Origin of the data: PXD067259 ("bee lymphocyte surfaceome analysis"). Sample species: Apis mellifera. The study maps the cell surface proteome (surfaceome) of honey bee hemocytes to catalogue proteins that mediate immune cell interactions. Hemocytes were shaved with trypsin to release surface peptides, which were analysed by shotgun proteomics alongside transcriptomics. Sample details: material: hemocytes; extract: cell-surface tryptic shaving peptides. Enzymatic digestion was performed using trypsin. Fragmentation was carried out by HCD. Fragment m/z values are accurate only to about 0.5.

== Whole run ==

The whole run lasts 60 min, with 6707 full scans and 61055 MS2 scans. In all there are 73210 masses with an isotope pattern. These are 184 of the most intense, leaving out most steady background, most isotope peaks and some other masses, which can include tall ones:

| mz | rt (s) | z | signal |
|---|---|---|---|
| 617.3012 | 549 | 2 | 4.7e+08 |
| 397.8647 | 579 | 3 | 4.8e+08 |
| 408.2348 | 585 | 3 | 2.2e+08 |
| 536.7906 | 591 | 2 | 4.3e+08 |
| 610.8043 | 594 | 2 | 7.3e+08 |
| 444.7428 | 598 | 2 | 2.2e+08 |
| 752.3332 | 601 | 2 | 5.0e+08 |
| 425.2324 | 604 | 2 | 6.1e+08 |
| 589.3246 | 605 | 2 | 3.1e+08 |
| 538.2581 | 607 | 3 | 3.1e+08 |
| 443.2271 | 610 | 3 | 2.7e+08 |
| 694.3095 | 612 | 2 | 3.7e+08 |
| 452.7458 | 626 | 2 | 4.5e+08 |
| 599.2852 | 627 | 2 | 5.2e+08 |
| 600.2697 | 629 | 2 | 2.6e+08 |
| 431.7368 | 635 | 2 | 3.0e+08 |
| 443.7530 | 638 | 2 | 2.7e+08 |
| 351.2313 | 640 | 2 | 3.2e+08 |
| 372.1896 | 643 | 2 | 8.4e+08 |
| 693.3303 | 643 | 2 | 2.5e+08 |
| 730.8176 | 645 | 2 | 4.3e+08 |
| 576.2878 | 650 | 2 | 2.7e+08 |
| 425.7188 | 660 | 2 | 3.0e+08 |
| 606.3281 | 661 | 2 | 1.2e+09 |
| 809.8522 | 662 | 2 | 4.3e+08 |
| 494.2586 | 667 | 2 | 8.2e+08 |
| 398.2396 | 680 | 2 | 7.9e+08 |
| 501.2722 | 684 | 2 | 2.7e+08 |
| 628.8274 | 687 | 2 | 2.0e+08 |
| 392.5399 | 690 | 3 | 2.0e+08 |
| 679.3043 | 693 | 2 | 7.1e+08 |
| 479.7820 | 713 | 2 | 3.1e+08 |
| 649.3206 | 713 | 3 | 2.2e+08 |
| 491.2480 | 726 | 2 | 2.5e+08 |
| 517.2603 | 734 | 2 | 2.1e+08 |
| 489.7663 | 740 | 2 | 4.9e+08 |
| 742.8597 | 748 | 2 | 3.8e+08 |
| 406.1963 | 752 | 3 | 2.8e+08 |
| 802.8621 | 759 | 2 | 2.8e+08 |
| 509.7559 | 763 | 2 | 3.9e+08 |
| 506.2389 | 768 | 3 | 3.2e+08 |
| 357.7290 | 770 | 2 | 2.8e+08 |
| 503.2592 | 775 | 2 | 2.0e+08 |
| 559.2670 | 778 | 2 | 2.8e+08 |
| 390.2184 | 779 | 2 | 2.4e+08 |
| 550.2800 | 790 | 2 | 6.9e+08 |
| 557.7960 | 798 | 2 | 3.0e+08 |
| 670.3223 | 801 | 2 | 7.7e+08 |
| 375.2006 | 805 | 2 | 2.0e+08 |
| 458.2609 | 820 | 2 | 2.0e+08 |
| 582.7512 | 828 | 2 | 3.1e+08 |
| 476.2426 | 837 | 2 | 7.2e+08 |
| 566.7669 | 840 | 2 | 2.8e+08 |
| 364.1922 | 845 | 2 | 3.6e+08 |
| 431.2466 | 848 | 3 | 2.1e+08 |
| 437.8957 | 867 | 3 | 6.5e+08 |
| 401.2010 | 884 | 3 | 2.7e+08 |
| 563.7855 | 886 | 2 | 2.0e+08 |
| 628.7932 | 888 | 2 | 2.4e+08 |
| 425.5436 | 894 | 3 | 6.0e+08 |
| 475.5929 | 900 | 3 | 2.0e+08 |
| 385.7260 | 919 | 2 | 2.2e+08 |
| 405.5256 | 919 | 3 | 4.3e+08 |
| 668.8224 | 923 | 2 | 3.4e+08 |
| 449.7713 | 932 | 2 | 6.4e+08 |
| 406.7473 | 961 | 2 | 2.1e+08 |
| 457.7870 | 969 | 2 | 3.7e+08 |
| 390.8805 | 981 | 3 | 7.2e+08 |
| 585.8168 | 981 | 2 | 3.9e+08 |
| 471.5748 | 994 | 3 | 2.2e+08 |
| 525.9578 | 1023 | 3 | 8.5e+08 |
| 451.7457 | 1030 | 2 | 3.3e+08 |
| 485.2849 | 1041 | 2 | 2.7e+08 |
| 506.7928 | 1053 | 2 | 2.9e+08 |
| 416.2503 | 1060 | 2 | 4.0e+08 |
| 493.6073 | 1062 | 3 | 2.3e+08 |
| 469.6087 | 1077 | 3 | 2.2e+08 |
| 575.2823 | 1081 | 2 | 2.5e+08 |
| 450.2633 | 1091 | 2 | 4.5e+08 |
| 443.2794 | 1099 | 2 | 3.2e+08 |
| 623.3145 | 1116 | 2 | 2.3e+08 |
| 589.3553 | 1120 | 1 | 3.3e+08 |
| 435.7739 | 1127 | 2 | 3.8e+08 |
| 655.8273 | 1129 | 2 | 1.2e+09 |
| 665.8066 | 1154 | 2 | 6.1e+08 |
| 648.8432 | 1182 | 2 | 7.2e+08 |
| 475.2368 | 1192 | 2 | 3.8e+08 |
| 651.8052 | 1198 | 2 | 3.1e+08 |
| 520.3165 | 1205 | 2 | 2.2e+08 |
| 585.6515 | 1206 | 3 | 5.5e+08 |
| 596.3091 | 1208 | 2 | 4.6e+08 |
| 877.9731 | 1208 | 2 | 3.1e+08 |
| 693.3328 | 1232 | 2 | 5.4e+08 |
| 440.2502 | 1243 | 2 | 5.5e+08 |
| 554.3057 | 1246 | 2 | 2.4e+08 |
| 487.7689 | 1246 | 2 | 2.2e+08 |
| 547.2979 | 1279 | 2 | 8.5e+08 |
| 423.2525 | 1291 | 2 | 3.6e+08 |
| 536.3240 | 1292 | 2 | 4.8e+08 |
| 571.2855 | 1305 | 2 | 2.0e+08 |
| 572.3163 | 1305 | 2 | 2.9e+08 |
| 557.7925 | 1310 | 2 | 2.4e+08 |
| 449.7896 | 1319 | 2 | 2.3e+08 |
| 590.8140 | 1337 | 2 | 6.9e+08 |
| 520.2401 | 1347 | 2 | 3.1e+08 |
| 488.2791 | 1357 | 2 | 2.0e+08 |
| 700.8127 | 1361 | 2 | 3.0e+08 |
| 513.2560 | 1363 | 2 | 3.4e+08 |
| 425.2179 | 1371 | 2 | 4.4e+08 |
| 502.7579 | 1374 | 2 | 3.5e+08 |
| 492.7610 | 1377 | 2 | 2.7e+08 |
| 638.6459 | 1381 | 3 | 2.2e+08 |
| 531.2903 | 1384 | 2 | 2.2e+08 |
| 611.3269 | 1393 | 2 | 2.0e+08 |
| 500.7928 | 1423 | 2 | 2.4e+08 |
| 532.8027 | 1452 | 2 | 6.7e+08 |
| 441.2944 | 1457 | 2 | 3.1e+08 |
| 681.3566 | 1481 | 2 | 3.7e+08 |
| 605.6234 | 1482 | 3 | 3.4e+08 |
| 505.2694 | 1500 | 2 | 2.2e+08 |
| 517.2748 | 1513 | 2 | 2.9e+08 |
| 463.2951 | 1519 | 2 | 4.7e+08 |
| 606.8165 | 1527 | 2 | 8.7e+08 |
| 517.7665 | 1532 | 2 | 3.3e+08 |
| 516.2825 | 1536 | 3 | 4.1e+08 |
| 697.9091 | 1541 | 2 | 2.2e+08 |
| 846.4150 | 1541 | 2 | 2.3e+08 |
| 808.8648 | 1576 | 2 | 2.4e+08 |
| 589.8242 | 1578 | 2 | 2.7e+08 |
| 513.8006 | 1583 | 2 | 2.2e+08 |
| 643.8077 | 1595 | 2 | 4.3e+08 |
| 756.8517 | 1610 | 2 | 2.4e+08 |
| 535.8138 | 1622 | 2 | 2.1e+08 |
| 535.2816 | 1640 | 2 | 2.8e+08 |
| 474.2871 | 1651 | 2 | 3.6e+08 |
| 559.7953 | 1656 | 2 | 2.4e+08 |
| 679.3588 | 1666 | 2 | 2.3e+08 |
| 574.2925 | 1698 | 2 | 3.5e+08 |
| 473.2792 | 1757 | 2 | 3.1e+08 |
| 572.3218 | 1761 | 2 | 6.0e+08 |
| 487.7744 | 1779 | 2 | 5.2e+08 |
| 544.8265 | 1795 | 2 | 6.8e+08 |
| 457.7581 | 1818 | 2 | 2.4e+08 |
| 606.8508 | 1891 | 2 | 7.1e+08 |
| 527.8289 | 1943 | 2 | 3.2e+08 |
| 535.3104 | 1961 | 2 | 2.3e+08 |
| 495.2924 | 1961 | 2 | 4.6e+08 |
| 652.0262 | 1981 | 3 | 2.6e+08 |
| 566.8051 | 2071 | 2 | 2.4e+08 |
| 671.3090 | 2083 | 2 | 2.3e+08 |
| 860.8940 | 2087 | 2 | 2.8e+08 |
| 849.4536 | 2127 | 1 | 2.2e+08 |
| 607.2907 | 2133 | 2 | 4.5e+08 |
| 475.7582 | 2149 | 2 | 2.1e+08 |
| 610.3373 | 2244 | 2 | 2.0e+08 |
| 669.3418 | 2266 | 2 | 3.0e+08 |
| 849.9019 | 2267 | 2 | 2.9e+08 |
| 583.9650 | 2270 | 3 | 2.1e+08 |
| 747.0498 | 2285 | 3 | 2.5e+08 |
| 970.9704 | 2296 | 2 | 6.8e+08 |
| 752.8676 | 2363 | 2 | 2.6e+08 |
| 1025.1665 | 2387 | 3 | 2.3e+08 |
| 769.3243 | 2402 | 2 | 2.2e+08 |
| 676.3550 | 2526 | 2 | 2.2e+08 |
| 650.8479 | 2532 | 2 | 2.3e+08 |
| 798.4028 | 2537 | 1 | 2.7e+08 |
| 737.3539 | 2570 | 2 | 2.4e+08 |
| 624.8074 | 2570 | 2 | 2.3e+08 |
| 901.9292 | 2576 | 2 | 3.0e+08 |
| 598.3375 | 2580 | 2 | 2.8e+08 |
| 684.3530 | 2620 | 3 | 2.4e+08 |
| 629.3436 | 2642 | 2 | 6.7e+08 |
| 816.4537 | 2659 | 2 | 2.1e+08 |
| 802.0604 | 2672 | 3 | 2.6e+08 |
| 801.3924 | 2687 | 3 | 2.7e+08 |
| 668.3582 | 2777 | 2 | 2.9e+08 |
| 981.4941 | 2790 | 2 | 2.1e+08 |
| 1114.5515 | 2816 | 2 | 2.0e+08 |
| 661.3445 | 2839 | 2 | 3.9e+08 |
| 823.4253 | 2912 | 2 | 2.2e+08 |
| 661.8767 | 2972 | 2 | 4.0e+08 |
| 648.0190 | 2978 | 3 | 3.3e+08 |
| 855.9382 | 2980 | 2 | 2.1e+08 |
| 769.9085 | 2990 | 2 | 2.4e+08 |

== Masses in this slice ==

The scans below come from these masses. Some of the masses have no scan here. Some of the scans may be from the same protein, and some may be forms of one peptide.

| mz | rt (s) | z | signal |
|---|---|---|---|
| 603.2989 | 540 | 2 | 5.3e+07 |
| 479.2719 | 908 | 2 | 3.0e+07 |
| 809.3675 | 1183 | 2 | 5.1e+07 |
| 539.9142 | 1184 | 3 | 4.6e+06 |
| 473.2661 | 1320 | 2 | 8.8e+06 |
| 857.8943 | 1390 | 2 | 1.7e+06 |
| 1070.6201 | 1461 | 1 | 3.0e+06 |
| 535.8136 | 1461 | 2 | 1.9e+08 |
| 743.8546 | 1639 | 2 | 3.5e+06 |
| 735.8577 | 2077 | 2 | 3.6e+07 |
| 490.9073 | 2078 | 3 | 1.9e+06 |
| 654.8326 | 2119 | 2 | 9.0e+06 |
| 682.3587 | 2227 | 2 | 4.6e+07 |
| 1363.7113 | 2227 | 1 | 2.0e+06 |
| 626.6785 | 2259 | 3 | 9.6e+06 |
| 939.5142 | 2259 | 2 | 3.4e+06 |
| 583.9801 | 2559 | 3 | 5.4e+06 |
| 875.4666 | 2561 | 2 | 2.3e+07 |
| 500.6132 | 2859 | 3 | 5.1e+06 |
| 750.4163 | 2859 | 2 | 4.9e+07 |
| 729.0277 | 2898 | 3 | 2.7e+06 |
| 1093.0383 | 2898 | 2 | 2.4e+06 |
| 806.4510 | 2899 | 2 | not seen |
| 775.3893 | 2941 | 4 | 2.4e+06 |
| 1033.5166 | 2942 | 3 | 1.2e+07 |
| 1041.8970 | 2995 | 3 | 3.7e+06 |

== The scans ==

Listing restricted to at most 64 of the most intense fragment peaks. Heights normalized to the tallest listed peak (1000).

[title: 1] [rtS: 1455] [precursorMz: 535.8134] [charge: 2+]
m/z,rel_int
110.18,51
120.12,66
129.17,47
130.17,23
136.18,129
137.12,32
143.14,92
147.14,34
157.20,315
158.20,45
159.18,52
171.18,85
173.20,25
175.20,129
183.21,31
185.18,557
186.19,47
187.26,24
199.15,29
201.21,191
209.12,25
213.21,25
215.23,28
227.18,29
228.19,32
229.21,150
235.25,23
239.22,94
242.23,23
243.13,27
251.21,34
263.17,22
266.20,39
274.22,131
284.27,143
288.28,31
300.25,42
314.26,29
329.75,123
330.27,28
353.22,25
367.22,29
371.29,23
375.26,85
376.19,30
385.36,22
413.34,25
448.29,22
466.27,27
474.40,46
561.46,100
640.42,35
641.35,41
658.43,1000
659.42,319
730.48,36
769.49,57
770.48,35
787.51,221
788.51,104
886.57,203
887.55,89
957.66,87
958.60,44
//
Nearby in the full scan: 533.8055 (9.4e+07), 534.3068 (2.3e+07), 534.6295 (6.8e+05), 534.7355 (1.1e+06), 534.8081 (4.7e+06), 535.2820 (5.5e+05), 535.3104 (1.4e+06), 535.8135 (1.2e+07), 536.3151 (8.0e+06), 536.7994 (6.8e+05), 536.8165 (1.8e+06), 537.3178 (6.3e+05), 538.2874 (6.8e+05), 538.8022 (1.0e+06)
Peaks accounted for:
* 658.43 = y6
* 185.18 = b2
* 659.42 = y6 13C
* 157.20 = a2 or y1-H2O
* 787.51 = y7
* 886.57 = y8
* 284.27 = b3
* 175.20 = y1
* 329.75 = y6²⁺
* 788.51 = y7 13C
* 561.46 = y5
* 887.55 = y8 13C
* 957.66 = y9
* 375.26 = y3
* 769.49 = y7-H2O
* 474.40 = y4
* 958.60 = y9 13C
* 641.35 = y6-NH3
* 266.20 = b3-H2O
* 640.42 = y6-H2O
* 288.28 = y2
* 376.19 = y3 13C
* 413.34 = b4
Peptide candidates:
1. LAVEPSVSIR (99%)

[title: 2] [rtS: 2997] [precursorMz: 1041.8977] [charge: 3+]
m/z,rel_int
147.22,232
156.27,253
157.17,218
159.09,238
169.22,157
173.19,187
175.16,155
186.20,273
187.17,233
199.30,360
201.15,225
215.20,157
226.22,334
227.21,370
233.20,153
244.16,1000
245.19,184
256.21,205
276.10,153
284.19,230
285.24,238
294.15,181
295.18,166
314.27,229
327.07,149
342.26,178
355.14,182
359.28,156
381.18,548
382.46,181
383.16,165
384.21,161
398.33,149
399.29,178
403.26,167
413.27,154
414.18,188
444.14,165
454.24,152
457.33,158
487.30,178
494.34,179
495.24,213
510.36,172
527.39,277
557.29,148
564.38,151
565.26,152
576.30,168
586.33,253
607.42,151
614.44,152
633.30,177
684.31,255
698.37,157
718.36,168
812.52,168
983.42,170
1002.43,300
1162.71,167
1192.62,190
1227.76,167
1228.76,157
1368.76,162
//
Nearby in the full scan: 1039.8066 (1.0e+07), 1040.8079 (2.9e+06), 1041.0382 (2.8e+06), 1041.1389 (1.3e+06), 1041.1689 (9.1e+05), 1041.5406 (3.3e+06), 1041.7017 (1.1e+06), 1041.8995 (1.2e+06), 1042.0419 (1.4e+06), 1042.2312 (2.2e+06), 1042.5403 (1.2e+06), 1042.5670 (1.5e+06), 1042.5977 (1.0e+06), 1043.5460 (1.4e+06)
Peaks accounted for:
* 244.16 = y2
* 227.21 = b2
* 199.30 = a2
* 226.22 = y2-H2O
* 527.39 = y5
* 147.22 = y1
* 284.19 = b3
* 256.21 = a3
* 1192.62 = b24²⁺
* 414.18 = y4
* 510.36 = y5-NH3
* 718.36 = b7-H2O
* 1227.76 = b12
* 1228.76 = b12 13C
* 614.44 = b12²⁺
* 607.42 = a6
Peptide candidates:
1. IIGTLHTSTSTDVSVSLLDGTGIDVNIGIPK (90%)

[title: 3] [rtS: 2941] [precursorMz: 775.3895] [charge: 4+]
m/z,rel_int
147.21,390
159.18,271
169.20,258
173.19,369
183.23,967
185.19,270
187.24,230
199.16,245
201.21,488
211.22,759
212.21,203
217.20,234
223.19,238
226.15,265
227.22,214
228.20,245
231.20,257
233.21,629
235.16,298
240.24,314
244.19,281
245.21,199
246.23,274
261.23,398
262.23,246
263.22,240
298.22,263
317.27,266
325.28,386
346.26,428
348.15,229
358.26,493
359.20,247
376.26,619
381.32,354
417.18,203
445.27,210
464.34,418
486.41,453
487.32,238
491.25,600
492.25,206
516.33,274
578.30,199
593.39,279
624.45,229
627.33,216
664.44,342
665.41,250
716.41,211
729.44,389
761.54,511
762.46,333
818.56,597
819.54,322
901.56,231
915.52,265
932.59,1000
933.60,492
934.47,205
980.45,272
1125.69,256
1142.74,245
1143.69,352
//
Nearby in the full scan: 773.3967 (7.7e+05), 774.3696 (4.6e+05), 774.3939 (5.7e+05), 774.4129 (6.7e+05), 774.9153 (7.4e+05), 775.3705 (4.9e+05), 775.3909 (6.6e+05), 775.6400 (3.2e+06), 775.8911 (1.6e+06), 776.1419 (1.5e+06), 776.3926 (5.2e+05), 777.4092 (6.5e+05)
Peaks accounted for:
* 932.59 = y9
* 183.23 = b2-H2O
* 818.56 = y8
* 761.54 = y7
* 933.60 = y9 13C
* 201.21 = b2
* 346.26 = b3-H2O
* 464.34 = y4
* 147.21 = y1
* 173.19 = a2
* 381.32 = y7²⁺
* 664.44 = y6
* 819.54 = y8 13C
* 593.39 = y5
* 246.23 = y2
* 159.18 = y3²⁺
* 317.27 = y3
* 915.52 = y9-NH3
* 1125.69 = y11-NH3
* 1142.74 = y11
* 228.20 = y2-H2O
* 624.45 = b5 or y17³⁺
Peptide candidates:
1. ISYPYDDSSSIDQKPLFPLNGPAEFAVK (90%)

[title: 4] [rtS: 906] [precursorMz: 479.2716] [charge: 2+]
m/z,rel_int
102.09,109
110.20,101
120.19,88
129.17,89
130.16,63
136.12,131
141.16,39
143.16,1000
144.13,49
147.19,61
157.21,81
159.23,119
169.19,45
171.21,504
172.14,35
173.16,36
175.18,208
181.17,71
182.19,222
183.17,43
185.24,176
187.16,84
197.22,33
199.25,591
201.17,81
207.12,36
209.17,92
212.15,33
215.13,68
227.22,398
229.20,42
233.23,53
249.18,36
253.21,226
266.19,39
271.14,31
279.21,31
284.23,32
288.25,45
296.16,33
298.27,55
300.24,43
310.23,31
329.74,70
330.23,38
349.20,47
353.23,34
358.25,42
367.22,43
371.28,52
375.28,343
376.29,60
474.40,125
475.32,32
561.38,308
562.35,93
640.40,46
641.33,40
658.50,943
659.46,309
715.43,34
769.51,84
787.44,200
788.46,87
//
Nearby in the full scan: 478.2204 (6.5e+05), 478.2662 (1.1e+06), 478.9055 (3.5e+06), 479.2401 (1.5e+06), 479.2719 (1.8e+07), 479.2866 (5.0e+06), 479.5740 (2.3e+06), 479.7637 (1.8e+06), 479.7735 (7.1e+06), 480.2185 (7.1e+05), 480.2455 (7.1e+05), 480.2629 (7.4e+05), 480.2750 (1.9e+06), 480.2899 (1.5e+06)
Relative to scan 1, the neutral mass is about 113.08 Da lighter. Shared peaks include that scan's y1, y2, y3, y4, y5, y6, y6²⁺ and y7. Moved by the same mass: that scan's b3 to 171.21 (b2 here), b4 to 300.24 (b3 here).
Peaks accounted for:
* 143.16 = a2
* 658.50 = y6
* 171.21 = b2
* 375.28 = y3
* 659.46 = y6 13C
* 561.38 = y5
* 175.18 = y1
* 787.44 = y7
* 474.40 = y4
* 562.35 = y5 13C
* 788.46 = y7 13C
* 769.51 = y7-H2O
* 157.21 = y1-H2O
* 329.74 = y6²⁺
* 376.29 = y3 13C
* 640.40 = y6-H2O
* 288.25 = y2
* 300.24 = b3
* 358.25 = y3-NH3
* 475.32 = y4 13C
Peptide candidates:
1. AVEPSVSIR (99%)

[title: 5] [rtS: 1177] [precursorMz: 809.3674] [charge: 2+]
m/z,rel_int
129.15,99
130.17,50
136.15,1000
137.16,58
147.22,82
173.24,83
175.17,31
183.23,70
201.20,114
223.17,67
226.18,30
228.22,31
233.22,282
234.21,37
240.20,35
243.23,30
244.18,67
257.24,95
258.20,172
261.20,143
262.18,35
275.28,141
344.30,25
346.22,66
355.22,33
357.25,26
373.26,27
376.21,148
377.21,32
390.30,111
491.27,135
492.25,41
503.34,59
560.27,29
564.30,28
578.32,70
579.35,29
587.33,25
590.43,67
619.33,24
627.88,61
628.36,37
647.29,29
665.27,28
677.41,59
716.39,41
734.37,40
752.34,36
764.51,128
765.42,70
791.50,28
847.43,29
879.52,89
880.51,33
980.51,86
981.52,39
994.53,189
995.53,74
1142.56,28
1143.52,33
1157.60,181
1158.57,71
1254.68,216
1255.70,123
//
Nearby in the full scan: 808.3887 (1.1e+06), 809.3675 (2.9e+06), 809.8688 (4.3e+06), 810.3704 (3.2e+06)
Peaks accounted for:
* 136.15 = imm Y
* 1254.68 = y11
* 994.53 = y9
* 1157.60 = y10
* 258.20 = y2-NH3
* 275.28 = y2
* 764.51 = y7
* 1255.70 = y11 13C
* 201.20 = b2
* 390.30 = y3
* 129.15 = y1-H2O
* 257.24 = y2-H2O
* 879.52 = y8
* 173.24 = a2
* 147.22 = y1
* 995.53 = y9 13C
* 1158.57 = y10 13C
* 765.42 = y7 13C
* 183.23 = b2-H2O
* 590.43 = y5
* 346.22 = b3-H2O
* 627.88 = y11²⁺
* 677.41 = y6
* 503.34 = y4
* 880.51 = y8 13C
* 373.26 = y3-NH3
Peptide candidates:
1. ISYPYDDSSSIDQK (99%)

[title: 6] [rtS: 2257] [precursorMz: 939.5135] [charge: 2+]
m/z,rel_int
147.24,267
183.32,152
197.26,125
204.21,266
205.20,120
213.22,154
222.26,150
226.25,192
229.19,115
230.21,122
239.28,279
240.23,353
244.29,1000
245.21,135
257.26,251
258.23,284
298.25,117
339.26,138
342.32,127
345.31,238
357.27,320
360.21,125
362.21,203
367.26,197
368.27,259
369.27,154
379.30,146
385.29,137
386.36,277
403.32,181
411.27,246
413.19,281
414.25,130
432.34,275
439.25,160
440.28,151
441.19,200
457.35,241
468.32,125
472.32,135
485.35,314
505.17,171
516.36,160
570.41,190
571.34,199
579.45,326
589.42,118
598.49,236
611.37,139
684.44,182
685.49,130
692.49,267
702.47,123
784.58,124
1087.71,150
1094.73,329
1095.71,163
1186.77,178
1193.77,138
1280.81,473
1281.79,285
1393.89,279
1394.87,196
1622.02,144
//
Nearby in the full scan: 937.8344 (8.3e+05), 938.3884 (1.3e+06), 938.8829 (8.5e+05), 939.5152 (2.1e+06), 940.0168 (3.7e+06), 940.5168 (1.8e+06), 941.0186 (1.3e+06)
Peaks accounted for:
* 244.29 = y2
* 1280.81 = y12
* 240.23 = b2-NH3
* 1094.73 = y10
* 579.45 = y5
* 485.35 = b4
* 239.28 = b2-H2O
* 1393.89 = y13
* 386.36 = b3
* 432.34 = y4
* 147.24 = y1
* 692.49 = y6
* 368.27 = b3-H2O
* 257.26 = b2
* 457.35 = a4
* 345.31 = y3
* 598.49 = b5
* 1394.87 = y13 13C
* 226.25 = y2-H2O
* 570.41 = a5
* 1186.77 = b11
* 1095.71 = y10 13C
* 1087.71 = b10
* 1622.02 = y15
* 1193.77 = y11
* 685.49 = b6
* 468.32 = b4-NH3
* 784.58 = b7
* 229.19 = a2
Peptide candidates:
1. KQEVISVSSEVLFSTPK (99%)

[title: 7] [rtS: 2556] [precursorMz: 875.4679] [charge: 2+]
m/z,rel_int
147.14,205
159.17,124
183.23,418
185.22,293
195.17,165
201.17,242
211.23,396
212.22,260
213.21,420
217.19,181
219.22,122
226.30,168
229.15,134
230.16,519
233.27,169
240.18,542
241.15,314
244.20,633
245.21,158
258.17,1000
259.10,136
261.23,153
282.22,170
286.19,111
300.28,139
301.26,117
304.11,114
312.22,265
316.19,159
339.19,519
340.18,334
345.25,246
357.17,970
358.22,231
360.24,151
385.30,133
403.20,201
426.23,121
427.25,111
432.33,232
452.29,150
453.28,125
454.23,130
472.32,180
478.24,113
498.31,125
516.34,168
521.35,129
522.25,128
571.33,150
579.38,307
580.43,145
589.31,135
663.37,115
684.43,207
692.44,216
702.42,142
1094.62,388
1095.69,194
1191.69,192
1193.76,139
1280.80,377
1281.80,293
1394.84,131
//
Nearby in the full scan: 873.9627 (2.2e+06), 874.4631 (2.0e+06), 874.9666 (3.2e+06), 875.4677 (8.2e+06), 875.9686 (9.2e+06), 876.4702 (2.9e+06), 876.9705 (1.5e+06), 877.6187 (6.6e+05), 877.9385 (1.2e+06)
Against scan 6, the neutral mass is about 128.09 Da lighter. Recurring here: that scan's y2, y3, y4, y5, y6, y10, y11 and y12. Moved by the same mass: that scan's b3 to 258.17 (b2 here), b4 to 357.17 (b3 here).
Peaks accounted for:
* 258.17 = b2
* 357.17 = b3
* 244.20 = y2
* 240.18 = b2-H2O
* 230.16 = a2
* 339.19 = b3-H2O
* 1094.62 = y10
* 1280.80 = y12
* 579.38 = y5
* 1281.80 = y12 13C
* 345.25 = y3
* 432.33 = y4
* 358.22 = b3 13C
* 692.44 = y6
* 147.14 = y1
* 1095.69 = y10 13C
* 452.29 = b4-H2O
* 580.43 = y5 13C
* 1193.76 = y11
Peptide candidates:
1. QEVISVSSEVLFSTPK (99%)

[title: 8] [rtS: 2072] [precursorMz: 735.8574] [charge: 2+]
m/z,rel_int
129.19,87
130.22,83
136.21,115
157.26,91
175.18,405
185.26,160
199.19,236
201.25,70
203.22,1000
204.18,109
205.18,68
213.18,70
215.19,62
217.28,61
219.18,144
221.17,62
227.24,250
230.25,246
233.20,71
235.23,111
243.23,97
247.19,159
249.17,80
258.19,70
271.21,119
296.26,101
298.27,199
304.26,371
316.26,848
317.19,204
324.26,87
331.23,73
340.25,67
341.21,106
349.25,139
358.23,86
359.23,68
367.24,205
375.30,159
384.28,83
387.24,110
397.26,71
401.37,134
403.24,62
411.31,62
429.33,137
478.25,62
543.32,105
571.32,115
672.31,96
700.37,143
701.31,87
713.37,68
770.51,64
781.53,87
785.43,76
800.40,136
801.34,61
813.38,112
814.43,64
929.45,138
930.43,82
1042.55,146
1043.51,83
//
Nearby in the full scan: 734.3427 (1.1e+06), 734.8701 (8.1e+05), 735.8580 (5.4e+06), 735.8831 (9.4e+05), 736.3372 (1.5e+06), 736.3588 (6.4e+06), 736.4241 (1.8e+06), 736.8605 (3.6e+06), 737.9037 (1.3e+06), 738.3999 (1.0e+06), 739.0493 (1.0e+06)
Peaks accounted for:
* 203.22 = b2
* 316.26 = b3
* 175.18 = a2
* 230.25 = y2
* 367.24 = y3
* 298.27 = b3-H2O
* 1042.55 = y9
* 349.25 = y3-H2O
* 929.45 = y8
* 429.33 = b4
* 800.40 = y7
* 401.37 = a4
* 1043.51 = y9 13C
* 930.43 = y8 13C
* 213.18 = y2-NH3
* 713.37 = y6
* 478.25 = y4-NH3
* 411.31 = b4-H2O
* 801.34 = y7 13C
Peptide candidates:
1. MALLLESSMQHPN (99%)

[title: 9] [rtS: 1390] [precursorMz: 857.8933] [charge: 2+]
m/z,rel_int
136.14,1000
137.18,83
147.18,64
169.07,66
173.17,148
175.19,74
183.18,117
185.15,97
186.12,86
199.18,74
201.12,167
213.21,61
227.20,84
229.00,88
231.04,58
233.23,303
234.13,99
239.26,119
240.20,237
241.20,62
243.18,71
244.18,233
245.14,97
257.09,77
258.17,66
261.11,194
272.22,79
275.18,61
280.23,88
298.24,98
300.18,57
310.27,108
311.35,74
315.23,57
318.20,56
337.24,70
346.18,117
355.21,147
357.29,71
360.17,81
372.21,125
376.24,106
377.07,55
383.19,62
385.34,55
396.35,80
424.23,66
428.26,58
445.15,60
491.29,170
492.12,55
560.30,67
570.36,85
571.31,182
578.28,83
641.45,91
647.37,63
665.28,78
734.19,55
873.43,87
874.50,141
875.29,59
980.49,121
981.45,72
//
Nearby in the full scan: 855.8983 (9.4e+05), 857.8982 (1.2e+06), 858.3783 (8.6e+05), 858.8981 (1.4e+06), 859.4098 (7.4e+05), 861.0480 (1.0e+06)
Relative to scan 5, the neutral mass is about 97.05 Da heavier. Shared peaks include that scan's b2. Shifted by that mass: scan 5's y1 to 244.18 (y2 here), y2 to 372.21 (y3 here).
Peaks accounted for:
* 136.14 = imm Y
* 244.18 = y2
* 201.12 = b2
* 173.17 = a2
* 355.21 = y3-NH3
* 372.21 = y3
* 183.18 = b2-H2O
* 346.18 = b3-H2O
* 227.20 = y2-NH3
Peptide candidates:
1. ISYPYDDSSSIDQKP (55%)

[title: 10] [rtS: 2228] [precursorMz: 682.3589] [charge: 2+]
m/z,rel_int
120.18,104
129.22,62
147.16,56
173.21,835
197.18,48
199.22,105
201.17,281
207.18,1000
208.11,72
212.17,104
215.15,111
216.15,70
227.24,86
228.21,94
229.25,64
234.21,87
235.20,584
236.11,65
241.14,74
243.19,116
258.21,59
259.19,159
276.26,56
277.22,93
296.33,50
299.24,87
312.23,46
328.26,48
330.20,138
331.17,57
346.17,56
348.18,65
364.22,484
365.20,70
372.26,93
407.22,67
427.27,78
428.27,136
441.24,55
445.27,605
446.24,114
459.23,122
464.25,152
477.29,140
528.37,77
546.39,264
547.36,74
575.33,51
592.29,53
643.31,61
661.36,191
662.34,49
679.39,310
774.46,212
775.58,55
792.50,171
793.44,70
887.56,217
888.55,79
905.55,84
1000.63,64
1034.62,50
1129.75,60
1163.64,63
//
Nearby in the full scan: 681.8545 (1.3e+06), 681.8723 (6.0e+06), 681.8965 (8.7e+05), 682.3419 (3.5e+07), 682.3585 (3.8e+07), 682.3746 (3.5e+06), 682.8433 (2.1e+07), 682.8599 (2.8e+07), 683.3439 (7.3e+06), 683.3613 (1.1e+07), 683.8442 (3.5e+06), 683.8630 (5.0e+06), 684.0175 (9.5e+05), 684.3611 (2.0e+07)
Peaks accounted for:
* 207.18 = a2
* 445.27 = y4
* 235.20 = b2
* 364.22 = b3
* 546.39 = y5
* 887.56 = y8
* 774.46 = y7
* 661.36 = y6
* 477.29 = b4
* 330.20 = y3-H2O
* 428.27 = y4-NH3
* 459.23 = b4-H2O
* 446.24 = y4 13C
* 120.18 = imm F
* 234.21 = y2
* 888.55 = y8 13C
* 427.27 = y4-H2O
* 528.37 = y5-H2O
* 547.36 = y5 13C
* 365.20 = b3 13C
* 348.18 = y3
* 1000.63 = y9
* 129.22 = y1-H2O
* 643.31 = y6-H2O
* 1129.75 = y10
* 346.17 = b3-H2O
* 147.16 = y1
* 775.58 = y7 13C
* 662.34 = y6 13C
Peptide candidates:
1. SFEILLDTPNSK (99%)

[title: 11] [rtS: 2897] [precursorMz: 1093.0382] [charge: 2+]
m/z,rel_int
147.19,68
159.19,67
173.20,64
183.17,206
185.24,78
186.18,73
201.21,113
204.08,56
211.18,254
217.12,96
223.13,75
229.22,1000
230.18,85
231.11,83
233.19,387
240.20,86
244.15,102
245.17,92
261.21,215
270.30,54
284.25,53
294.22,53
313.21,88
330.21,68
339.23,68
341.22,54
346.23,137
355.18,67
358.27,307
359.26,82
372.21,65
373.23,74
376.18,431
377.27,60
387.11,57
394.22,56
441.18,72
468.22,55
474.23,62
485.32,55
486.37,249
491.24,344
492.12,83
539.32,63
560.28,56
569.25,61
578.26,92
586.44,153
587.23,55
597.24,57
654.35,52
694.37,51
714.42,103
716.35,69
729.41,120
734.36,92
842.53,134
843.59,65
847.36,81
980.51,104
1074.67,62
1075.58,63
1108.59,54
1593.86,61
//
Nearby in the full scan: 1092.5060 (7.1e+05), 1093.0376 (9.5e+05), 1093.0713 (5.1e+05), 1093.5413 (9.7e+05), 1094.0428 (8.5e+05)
Compared with scan 5, this peptide measures about 567.34 Da heavier. Recurring here: scan 5's b2. Shifted by that mass: that scan's y1 to 714.42 (y6 here), y2 to 842.53 (y7 here).
Peaks accounted for:
* 229.22 = y2
* 376.18 = y3
* 358.27 = y3-H2O
* 211.18 = y2-H2O
* 183.17 = b2-H2O
* 586.44 = y5
* 346.23 = b3-H2O
* 842.53 = y7
* 201.21 = b2
* 714.42 = y6
* 359.26 = y3-H2O 13C
* 843.59 = y7 13C
* 173.20 = a2
* 377.27 = y3 13C
Peptide candidates:
1. ISYPYDDSSSIDQKPLFPL (90%)

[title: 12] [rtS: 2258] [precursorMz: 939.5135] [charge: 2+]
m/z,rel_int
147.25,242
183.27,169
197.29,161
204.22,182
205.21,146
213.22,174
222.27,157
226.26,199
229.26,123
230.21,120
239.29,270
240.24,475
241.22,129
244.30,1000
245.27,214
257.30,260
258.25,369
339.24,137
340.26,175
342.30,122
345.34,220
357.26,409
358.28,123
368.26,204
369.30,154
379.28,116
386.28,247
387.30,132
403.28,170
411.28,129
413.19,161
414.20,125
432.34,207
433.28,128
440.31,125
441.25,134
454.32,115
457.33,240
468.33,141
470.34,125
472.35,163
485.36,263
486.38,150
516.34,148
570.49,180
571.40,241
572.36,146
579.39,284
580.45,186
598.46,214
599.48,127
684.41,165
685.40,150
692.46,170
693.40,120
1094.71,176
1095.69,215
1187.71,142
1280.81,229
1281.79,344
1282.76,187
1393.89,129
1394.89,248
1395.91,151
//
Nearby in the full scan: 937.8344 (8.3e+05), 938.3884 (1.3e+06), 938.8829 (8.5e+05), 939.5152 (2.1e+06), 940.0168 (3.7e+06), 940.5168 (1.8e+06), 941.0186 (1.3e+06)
Same precursor as scan 6 and at about the same time. Recurring here: scan 6's y2, y3, y4, y5, y6, y10, y12 and y13.
Peaks accounted for:
* 244.30 = y2
* 240.24 = b2-NH3
* 1281.79 = b12-H2O
* 579.39 = y5
* 239.29 = b2-H2O
* 485.36 = b4
* 257.30 = b2
* 386.28 = b3
* 147.25 = y1
* 457.33 = a4
* 1280.81 = y12
* 345.34 = y3
* 598.46 = b5
* 432.34 = y4
* 368.26 = b3-H2O
* 226.26 = y2-H2O
* 570.49 = a5
* 1094.71 = y10
* 692.46 = y6
* 468.33 = b4-NH3
* 1393.89 = y13
* 229.26 = a2
Peptide candidates:
1. KQEVISVSSEVLFSTPK (99%)

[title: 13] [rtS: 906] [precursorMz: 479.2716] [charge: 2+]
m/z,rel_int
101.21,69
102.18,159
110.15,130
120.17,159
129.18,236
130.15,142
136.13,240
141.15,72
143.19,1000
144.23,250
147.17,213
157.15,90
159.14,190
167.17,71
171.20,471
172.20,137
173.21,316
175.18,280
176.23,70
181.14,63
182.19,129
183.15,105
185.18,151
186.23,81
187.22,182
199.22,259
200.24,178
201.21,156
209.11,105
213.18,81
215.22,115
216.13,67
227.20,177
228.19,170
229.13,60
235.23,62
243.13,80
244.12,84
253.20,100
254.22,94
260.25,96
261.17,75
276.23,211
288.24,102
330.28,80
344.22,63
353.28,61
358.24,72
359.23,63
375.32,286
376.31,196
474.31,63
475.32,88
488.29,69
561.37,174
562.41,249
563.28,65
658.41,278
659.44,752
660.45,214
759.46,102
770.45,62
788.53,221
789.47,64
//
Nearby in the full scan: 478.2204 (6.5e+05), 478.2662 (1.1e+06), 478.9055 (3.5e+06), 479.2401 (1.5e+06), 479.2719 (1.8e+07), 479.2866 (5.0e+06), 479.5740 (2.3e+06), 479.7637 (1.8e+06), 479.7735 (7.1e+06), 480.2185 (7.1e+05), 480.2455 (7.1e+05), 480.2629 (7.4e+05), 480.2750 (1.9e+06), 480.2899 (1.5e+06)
The same precursor as scan 4 and at about the same time. Recurring here: that scan's b2, y1, y2, y3, y4, y5 and y6.
Peaks accounted for:
* 143.19 = a2
* 171.20 = b2
* 375.32 = y3
* 175.18 = y1
* 658.41 = y6
* 561.37 = y5
* 288.24 = y2
* 157.15 = y1-H2O
* 358.24 = y3-NH3
* 474.31 = y4
* 770.45 = y7-NH3
Peptide candidates:
1. AVEPSVSIR (99%)

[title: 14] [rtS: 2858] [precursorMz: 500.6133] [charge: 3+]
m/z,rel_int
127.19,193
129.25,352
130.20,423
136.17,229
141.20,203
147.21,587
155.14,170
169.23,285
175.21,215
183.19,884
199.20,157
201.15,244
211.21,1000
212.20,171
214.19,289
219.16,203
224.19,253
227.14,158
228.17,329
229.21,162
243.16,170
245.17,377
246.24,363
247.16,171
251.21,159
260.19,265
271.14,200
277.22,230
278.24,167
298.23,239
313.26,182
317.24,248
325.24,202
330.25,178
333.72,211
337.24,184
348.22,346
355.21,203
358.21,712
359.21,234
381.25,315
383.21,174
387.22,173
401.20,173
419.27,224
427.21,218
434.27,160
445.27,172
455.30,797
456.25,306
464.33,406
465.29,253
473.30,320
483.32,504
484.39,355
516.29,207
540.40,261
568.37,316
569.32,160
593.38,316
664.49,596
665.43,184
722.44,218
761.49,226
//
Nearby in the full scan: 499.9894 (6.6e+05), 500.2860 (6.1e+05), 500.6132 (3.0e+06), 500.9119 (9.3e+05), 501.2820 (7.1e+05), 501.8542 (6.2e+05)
Compared with scan 3, the neutral mass is about 1598.71 Da lighter. Shared peaks include that scan's y1, y2, y3, y4, y5, y6, y7 and y7²⁺.
Peaks accounted for:
* 211.21 = b2
* 183.19 = a2
* 455.30 = b4
* 358.21 = b3
* 664.49 = y6
* 147.21 = y1
* 464.33 = y4
* 246.24 = y2
* 228.17 = y2-H2O
* 593.38 = y5
* 568.37 = b5
* 381.25 = y7²⁺
* 456.25 = b4 13C
* 540.40 = a5
* 317.24 = y3
* 359.21 = b3 13C
* 761.49 = y7
* 330.25 = a3
Peptide candidates:
1. PLFPLNGPAEFAVK (99%)

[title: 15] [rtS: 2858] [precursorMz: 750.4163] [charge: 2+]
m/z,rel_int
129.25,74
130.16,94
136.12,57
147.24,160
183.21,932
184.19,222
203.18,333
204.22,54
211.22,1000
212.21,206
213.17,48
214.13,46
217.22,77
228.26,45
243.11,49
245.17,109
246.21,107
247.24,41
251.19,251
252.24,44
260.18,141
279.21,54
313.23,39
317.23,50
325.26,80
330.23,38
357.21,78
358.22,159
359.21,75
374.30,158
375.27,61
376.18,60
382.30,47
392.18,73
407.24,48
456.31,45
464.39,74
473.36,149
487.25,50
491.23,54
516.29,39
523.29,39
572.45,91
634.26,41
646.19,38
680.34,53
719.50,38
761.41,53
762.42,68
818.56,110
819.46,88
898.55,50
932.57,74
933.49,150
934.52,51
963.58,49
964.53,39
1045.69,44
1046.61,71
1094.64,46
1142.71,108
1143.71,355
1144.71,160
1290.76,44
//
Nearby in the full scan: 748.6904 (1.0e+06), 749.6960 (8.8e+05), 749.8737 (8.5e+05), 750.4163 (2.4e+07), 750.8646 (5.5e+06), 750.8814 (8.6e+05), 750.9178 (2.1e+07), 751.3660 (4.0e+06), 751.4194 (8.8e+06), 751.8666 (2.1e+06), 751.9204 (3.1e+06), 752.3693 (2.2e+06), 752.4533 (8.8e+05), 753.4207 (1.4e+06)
The same neutral mass as scan 14, in a different charge state and at about the same time. The peaks in common include scan 14's b2, b3, y1, y2, y3, y4 and y7.
Peaks accounted for:
* 211.22 = b2
* 183.21 = a2
* 147.24 = y1
* 358.22 = b3
* 818.56 = y8
* 1142.71 = y11
* 246.21 = y2
* 130.16 = y1-NH3
* 932.57 = y9
* 464.39 = y4
* 129.25 = y1-H2O
* 761.41 = y7
* 317.23 = y3
* 228.26 = y2-H2O
* 1045.69 = y10
* 330.23 = a3
Peptide candidates:
1. PLFPLNGPAEFAVK (99%)

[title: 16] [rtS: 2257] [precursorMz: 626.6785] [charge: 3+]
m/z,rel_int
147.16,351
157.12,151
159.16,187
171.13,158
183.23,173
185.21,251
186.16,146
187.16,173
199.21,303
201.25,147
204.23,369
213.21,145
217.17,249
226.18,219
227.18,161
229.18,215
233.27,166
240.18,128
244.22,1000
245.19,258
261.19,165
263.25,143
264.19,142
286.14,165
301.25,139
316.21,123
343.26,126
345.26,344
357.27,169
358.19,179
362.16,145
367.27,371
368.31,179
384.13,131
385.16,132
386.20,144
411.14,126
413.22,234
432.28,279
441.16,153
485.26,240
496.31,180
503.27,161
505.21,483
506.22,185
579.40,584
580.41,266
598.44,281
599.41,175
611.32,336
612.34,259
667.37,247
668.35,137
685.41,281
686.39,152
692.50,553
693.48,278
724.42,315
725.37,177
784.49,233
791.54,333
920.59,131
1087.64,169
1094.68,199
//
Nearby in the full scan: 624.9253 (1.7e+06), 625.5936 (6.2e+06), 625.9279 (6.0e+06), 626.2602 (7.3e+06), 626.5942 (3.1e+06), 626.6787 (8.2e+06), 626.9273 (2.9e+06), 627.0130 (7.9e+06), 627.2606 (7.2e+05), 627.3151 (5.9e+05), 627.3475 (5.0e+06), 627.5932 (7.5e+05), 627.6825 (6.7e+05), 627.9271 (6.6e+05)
Same neutral mass as scan 6, at another charge and at about the same time. Recurring here: scan 6's b10, y1, y2, y3, y4, y5, y6 and y10.
Peaks accounted for:
* 244.22 = y2
* 579.40 = y5
* 692.50 = y6
* 147.16 = y1
* 345.26 = y3
* 791.54 = y7
* 685.41 = b6
* 598.44 = b5
* 432.28 = y4
* 693.48 = y6 13C
* 667.37 = b6-H2O
* 485.26 = b4
* 784.49 = b7
* 226.18 = y2-H2O
* 229.18 = a2
* 1094.68 = y10
* 358.19 = a3
* 1087.64 = b10
* 686.39 = b6 13C
* 386.20 = b3
* 668.35 = b6-H2O 13C
* 920.59 = y8
* 240.18 = b2-NH3
* 343.26 = b6²⁺
Peptide candidates:
1. KQEVISVSSEVLFSTPK (99%)

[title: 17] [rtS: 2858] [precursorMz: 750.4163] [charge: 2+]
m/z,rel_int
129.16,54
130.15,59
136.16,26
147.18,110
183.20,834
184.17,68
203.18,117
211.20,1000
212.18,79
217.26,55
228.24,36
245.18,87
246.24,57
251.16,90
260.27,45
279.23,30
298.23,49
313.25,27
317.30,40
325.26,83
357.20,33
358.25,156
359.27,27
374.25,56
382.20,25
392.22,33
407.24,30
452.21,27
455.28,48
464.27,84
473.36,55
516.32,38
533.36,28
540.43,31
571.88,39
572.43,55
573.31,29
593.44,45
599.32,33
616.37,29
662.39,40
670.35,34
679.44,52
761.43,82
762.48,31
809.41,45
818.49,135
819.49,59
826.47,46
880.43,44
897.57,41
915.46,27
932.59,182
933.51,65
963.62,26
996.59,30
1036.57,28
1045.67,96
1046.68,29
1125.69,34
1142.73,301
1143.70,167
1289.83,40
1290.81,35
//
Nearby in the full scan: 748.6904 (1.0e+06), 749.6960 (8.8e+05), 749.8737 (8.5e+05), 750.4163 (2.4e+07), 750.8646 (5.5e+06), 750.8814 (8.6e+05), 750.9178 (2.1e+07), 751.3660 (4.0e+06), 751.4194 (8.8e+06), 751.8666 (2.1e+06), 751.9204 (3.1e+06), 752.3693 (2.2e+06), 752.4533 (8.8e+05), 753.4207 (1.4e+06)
The same precursor as scan 15 and at about the same time. Recurring here: that scan's y2, y3, y4, y7, y8, y9, y10 and y11.
Peaks accounted for:
* 211.20 = b2
* 183.20 = a2
* 1142.73 = y11
* 932.59 = y9
* 1143.70 = y11 13C
* 358.25 = b3
* 818.49 = y8
* 147.18 = y1
* 1045.67 = y10
* 464.27 = y4
* 761.43 = y7
* 933.51 = y9 13C
* 130.15 = y1-NH3
* 246.24 = y2
* 129.16 = y1-H2O
* 455.28 = b4
* 593.44 = y5
* 317.30 = y3
* 1289.83 = y12
* 571.88 = y11²⁺
* 228.24 = y2-H2O
* 1290.81 = y12 13C
* 1125.69 = y11-NH3
* 762.48 = y7 13C
* 540.43 = a5
* 1046.68 = y10 13C
* 1036.57 = b10
* 915.46 = y9-NH3
* 359.27 = b3 13C
Peptide candidates:
1. PLFPLNGPAEFAVK (99%)

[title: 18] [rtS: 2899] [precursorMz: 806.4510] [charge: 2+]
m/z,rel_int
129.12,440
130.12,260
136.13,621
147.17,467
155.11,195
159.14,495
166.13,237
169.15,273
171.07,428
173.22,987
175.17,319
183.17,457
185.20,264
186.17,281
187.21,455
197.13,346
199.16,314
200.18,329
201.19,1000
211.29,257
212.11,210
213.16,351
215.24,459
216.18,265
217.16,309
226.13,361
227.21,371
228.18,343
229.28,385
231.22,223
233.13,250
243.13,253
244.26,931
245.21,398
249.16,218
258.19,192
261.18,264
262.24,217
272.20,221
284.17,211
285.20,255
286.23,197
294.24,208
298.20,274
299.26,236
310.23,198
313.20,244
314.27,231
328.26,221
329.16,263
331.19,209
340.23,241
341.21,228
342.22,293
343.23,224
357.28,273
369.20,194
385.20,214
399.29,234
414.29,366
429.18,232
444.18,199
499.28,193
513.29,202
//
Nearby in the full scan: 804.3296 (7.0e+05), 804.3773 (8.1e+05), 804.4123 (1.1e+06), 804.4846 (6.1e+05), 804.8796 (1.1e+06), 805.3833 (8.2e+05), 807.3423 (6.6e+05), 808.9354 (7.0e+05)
Relative to scan 2, the neutral mass is about 1511.78 Da lighter. Shared peaks include that scan's y1, y2 and y4.
Peaks accounted for:
* 201.19 = b2
* 173.22 = a2
* 244.26 = y2
* 147.17 = y1
* 183.17 = b2-H2O
* 129.12 = y1-H2O
* 414.29 = y4
* 357.28 = y3
* 429.18 = b4
Peptide candidates:
1. SLLDGTGIDVNIGIPK (99%)

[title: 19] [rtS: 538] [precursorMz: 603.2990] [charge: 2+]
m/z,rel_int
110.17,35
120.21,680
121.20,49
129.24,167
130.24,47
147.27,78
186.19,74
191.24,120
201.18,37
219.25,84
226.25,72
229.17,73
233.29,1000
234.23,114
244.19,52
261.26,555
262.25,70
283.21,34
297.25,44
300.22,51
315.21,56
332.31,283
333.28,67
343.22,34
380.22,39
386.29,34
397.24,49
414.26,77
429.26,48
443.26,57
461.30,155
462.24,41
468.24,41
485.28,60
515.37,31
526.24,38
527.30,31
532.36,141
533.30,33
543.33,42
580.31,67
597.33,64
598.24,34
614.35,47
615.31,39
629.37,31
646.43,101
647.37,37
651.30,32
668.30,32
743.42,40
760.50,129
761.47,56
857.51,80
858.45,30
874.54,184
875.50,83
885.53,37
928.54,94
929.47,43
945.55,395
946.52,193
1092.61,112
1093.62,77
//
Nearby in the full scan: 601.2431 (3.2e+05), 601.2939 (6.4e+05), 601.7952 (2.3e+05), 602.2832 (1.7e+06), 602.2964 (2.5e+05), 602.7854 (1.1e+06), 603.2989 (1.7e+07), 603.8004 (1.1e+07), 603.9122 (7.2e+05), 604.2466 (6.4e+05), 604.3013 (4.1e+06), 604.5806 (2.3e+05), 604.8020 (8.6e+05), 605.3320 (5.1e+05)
Peaks accounted for:
* 233.29 = a2
* 120.21 = imm F
* 261.26 = y2 or b2
* 945.55 = y9
* 332.31 = y3 or b3
* 946.52 = y9 13C
* 874.54 = y8 or b8
* 129.24 = y1-H2O
* 461.30 = y4
* 532.36 = y5
* 760.50 = y7
* 1092.61 = y10
* 646.43 = y6
* 928.54 = b9-NH3 or y9-NH3
* 147.27 = y1
* 1093.62 = y10 13C
* 443.26 = y4-H2O
* 761.47 = y7 13C
* 244.19 = y2-NH3
* 543.33 = b5-NH3
* 462.24 = y4 13C
* 743.42 = y7-NH3
* 647.37 = y6 13C
* 533.30 = y5 13C
* 515.37 = y5-NH3
* 629.37 = y6-NH3
Peptide candidates:
1. IFANNNAEANK (99%)

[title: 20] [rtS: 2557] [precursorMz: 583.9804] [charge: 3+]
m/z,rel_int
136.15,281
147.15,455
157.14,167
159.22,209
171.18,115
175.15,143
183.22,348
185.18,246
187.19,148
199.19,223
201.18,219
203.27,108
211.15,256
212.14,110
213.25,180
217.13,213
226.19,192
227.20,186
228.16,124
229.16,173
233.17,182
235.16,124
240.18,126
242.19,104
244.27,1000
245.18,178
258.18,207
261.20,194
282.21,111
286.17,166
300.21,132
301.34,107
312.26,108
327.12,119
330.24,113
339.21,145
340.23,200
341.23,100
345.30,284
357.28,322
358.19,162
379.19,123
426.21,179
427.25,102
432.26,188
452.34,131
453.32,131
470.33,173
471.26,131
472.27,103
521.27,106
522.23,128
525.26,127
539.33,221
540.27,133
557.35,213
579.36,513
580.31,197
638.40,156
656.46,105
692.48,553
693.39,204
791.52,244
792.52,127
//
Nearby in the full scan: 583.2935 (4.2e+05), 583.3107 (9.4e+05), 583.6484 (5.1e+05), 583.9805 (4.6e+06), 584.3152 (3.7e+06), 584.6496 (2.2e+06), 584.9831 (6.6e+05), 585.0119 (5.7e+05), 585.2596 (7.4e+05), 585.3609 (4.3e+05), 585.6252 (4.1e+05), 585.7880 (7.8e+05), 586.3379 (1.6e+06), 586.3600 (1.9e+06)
The same neutral mass as scan 7, in a different charge state and at about the same time. Recurring here: that scan's b2, b3, y1, y2, y3, y4, y5 and y6.
Peaks accounted for:
* 244.27 = y2
* 692.48 = y6
* 579.36 = y5
* 147.15 = y1
* 357.28 = b3
* 345.30 = y3
* 791.52 = y7
* 557.35 = b5
* 258.18 = b2
* 693.39 = y6 13C
* 340.23 = b3-NH3
* 580.31 = y5 13C
* 226.19 = y2-H2O
* 432.26 = y4
* 470.33 = b4
* 638.40 = b6-H2O
* 339.21 = b3-H2O
* 453.32 = b4-NH3
* 792.52 = y7 13C
* 240.18 = b2-H2O
* 656.46 = b6
Peptide candidates:
1. QEVISVSSEVLFSTPK (99%)

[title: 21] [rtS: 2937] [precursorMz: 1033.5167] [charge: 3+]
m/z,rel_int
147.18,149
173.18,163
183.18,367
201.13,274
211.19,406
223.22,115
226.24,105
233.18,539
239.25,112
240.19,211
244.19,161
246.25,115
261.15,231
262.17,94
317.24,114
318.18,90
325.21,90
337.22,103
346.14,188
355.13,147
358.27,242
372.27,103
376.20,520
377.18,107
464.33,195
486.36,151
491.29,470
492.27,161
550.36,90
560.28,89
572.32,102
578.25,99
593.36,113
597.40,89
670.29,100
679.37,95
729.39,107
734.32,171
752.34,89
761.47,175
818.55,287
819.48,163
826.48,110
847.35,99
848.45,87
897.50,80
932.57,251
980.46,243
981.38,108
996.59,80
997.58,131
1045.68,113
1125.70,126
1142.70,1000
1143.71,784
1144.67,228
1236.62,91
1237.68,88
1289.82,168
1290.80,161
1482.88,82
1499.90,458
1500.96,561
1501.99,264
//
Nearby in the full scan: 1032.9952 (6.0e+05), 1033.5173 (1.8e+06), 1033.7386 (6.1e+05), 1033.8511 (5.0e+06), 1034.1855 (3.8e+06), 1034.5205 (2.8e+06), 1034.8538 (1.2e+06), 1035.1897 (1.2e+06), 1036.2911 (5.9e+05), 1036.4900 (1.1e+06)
Same neutral mass as scan 3, in a different charge state and at about the same time. Recurring here: scan 3's y2, y3, y4, y5, y7, y8, y9 and y11.
Peaks accounted for:
* 1142.70 = y11
* 1143.71 = y11 13C
* 1499.90 = y14
* 183.18 = b2-H2O
* 818.55 = y8
* 201.13 = b2
* 932.57 = y9
* 464.33 = y4
* 761.47 = y7
* 1289.82 = y12
* 819.48 = y8 13C
* 173.18 = a2
* 1290.80 = y12 13C
* 147.18 = y1
* 1125.70 = y11-NH3
* 246.25 = y2
* 317.24 = y3
* 1045.68 = y10
* 593.36 = y5
* 1482.88 = y14-NH3
Peptide candidates:
1. ISYPYDDSSSIDQKPLFPLNGPAEFAVK (99%)

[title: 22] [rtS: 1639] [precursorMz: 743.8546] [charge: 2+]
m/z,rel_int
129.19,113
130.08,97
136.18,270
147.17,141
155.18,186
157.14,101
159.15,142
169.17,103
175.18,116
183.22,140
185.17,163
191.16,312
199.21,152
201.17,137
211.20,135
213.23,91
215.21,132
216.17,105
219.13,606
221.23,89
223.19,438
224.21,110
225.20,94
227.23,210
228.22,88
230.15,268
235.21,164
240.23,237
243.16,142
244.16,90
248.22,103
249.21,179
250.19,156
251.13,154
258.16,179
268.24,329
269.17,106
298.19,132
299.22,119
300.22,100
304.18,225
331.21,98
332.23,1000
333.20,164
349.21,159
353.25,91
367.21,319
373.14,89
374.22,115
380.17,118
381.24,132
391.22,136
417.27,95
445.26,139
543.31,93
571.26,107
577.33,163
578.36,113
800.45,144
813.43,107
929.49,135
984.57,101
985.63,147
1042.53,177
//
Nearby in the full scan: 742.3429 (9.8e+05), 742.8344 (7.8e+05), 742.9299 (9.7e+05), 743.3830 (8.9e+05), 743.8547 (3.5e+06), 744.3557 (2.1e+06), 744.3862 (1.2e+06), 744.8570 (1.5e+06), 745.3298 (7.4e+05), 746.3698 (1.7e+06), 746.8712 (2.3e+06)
Compared with scan 8, this peptide measures about 15.99 Da heavier. The peaks in common include scan 8's y2, y3, y7, y8 and y9. Moved by the same mass: that scan's b2 to 219.13, b3 to 332.23, b4 to 445.26.
Peaks accounted for:
* 332.23 = b3
* 219.13 = b2
* 367.21 = y3
* 191.16 = a2
* 230.15 = y2
* 304.18 = a3
* 1042.53 = y9
* 349.21 = y3-H2O
* 800.45 = y7
* 445.26 = b4
* 201.17 = b2-H2O
* 929.49 = y8
* 417.27 = a4
Peptide candidates:
1. M[Oxidation]ALLLESSMQHPN (99%)

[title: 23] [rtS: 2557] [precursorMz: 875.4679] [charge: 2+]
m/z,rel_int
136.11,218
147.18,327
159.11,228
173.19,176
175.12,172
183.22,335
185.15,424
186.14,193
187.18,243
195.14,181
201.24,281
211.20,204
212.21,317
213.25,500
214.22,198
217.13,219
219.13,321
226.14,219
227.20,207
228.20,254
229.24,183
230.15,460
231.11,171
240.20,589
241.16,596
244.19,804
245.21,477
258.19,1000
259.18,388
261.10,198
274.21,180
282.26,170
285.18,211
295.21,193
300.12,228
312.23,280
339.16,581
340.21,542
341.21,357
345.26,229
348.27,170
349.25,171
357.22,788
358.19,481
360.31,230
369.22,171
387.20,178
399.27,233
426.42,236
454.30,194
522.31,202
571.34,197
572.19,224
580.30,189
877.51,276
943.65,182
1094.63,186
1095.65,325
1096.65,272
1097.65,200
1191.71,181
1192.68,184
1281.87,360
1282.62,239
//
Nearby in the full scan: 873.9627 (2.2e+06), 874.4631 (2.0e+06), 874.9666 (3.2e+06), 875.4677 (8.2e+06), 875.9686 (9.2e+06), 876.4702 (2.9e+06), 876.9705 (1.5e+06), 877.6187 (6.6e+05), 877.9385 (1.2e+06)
The same precursor as scan 7 and at about the same time. Shared peaks include that scan's b2, b3, y1, y2, y3 and y10.
Peaks accounted for:
* 258.19 = b2
* 244.19 = y2
* 357.22 = b3
* 241.16 = b2-NH3
* 240.20 = b2-H2O
* 339.16 = b3-H2O
* 230.15 = a2
* 147.18 = y1
* 345.26 = y3
* 226.14 = y2-H2O
* 1094.63 = y10
Peptide candidates:
1. QEVISVSSEVLFSTPK (90%)

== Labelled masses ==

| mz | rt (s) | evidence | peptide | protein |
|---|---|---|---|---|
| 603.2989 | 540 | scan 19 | IFANNNAEANK | Apolipophorins (A0A7M7SQ18) |
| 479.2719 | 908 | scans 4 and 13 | AVEPSVSIR | Apolipophorins (A0A7M7SQ18) |
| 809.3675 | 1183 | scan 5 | ISYPYDDSSSIDQK | Apolipophorins (A0A7M7SQ18) |
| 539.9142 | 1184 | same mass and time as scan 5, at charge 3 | ISYPYDDSSSIDQK | Apolipophorins (A0A7M7SQ18) |
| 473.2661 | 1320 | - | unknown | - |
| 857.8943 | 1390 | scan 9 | ISYPYDDSSSIDQKP (uncertain) | Apolipophorins (A0A7M7SQ18), if the peptide is right |
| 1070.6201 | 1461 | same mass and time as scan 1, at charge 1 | LAVEPSVSIR | Apolipophorins (A0A7M7SQ18) |
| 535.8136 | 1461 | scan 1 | LAVEPSVSIR | Apolipophorins (A0A7M7SQ18) |
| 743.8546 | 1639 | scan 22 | M[Oxidation]ALLLESSMQHPN | Apolipophorins (A0A7M7SQ18) |
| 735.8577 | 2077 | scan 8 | MALLLESSMQHPN | Apolipophorins (A0A7M7SQ18) |
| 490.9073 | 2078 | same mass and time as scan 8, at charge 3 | MALLLESSMQHPN | Apolipophorins (A0A7M7SQ18) |
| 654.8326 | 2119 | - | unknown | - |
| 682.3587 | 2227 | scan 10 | SFEILLDTPNSK | Apolipophorins (A0A7M7SQ18) |
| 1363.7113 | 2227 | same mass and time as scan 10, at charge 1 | SFEILLDTPNSK | Apolipophorins (A0A7M7SQ18) |
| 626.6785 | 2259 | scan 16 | KQEVISVSSEVLFSTPK | Apolipophorins (A0A7M7SQ18) |
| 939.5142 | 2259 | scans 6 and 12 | KQEVISVSSEVLFSTPK | Apolipophorins (A0A7M7SQ18) |
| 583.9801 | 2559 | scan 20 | QEVISVSSEVLFSTPK | Apolipophorins (A0A7M7SQ18) |
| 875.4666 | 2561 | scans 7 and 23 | QEVISVSSEVLFSTPK | Apolipophorins (A0A7M7SQ18) |
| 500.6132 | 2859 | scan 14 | PLFPLNGPAEFAVK | Apolipophorins (A0A7M7SQ18) |
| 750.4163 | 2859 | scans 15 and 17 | PLFPLNGPAEFAVK | Apolipophorins (A0A7M7SQ18) |
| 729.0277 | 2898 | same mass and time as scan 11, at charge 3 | ISYPYDDSSSIDQKPLFPL | Apolipophorins (A0A7M7SQ18) |
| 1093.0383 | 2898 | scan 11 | ISYPYDDSSSIDQKPLFPL | Apolipophorins (A0A7M7SQ18) |
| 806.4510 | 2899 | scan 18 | SLLDGTGIDVNIGIPK | Apolipophorins (A0A7M7SQ18) |
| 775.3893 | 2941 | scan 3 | ISYPYDDSSSIDQKPLFPLNGPAEFAVK | Apolipophorins (A0A7M7SQ18) |
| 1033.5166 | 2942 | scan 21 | ISYPYDDSSSIDQKPLFPLNGPAEFAVK | Apolipophorins (A0A7M7SQ18) |
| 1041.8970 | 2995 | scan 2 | IIGTLHTSTSTDVSVSLLDGTGIDVNIGIPK | Apolipophorins (A0A7M7SQ18) |

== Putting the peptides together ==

- Scans 1, 2, 3, 4, 5, 6, 7, 8, 10, 11, 12, 13, 14, 15, 16, 17, 18, 19, 20, 21, 22 and 23: 13 peptides of Apolipophorins (LOC408961, A0A7M7SQ18). These scans cover residues 848-857, 875-905, 907-923, 955-982, 995-1005, 1007-1018 and 1023-1035 of its 3382 residues. Scan 9 may belong here too.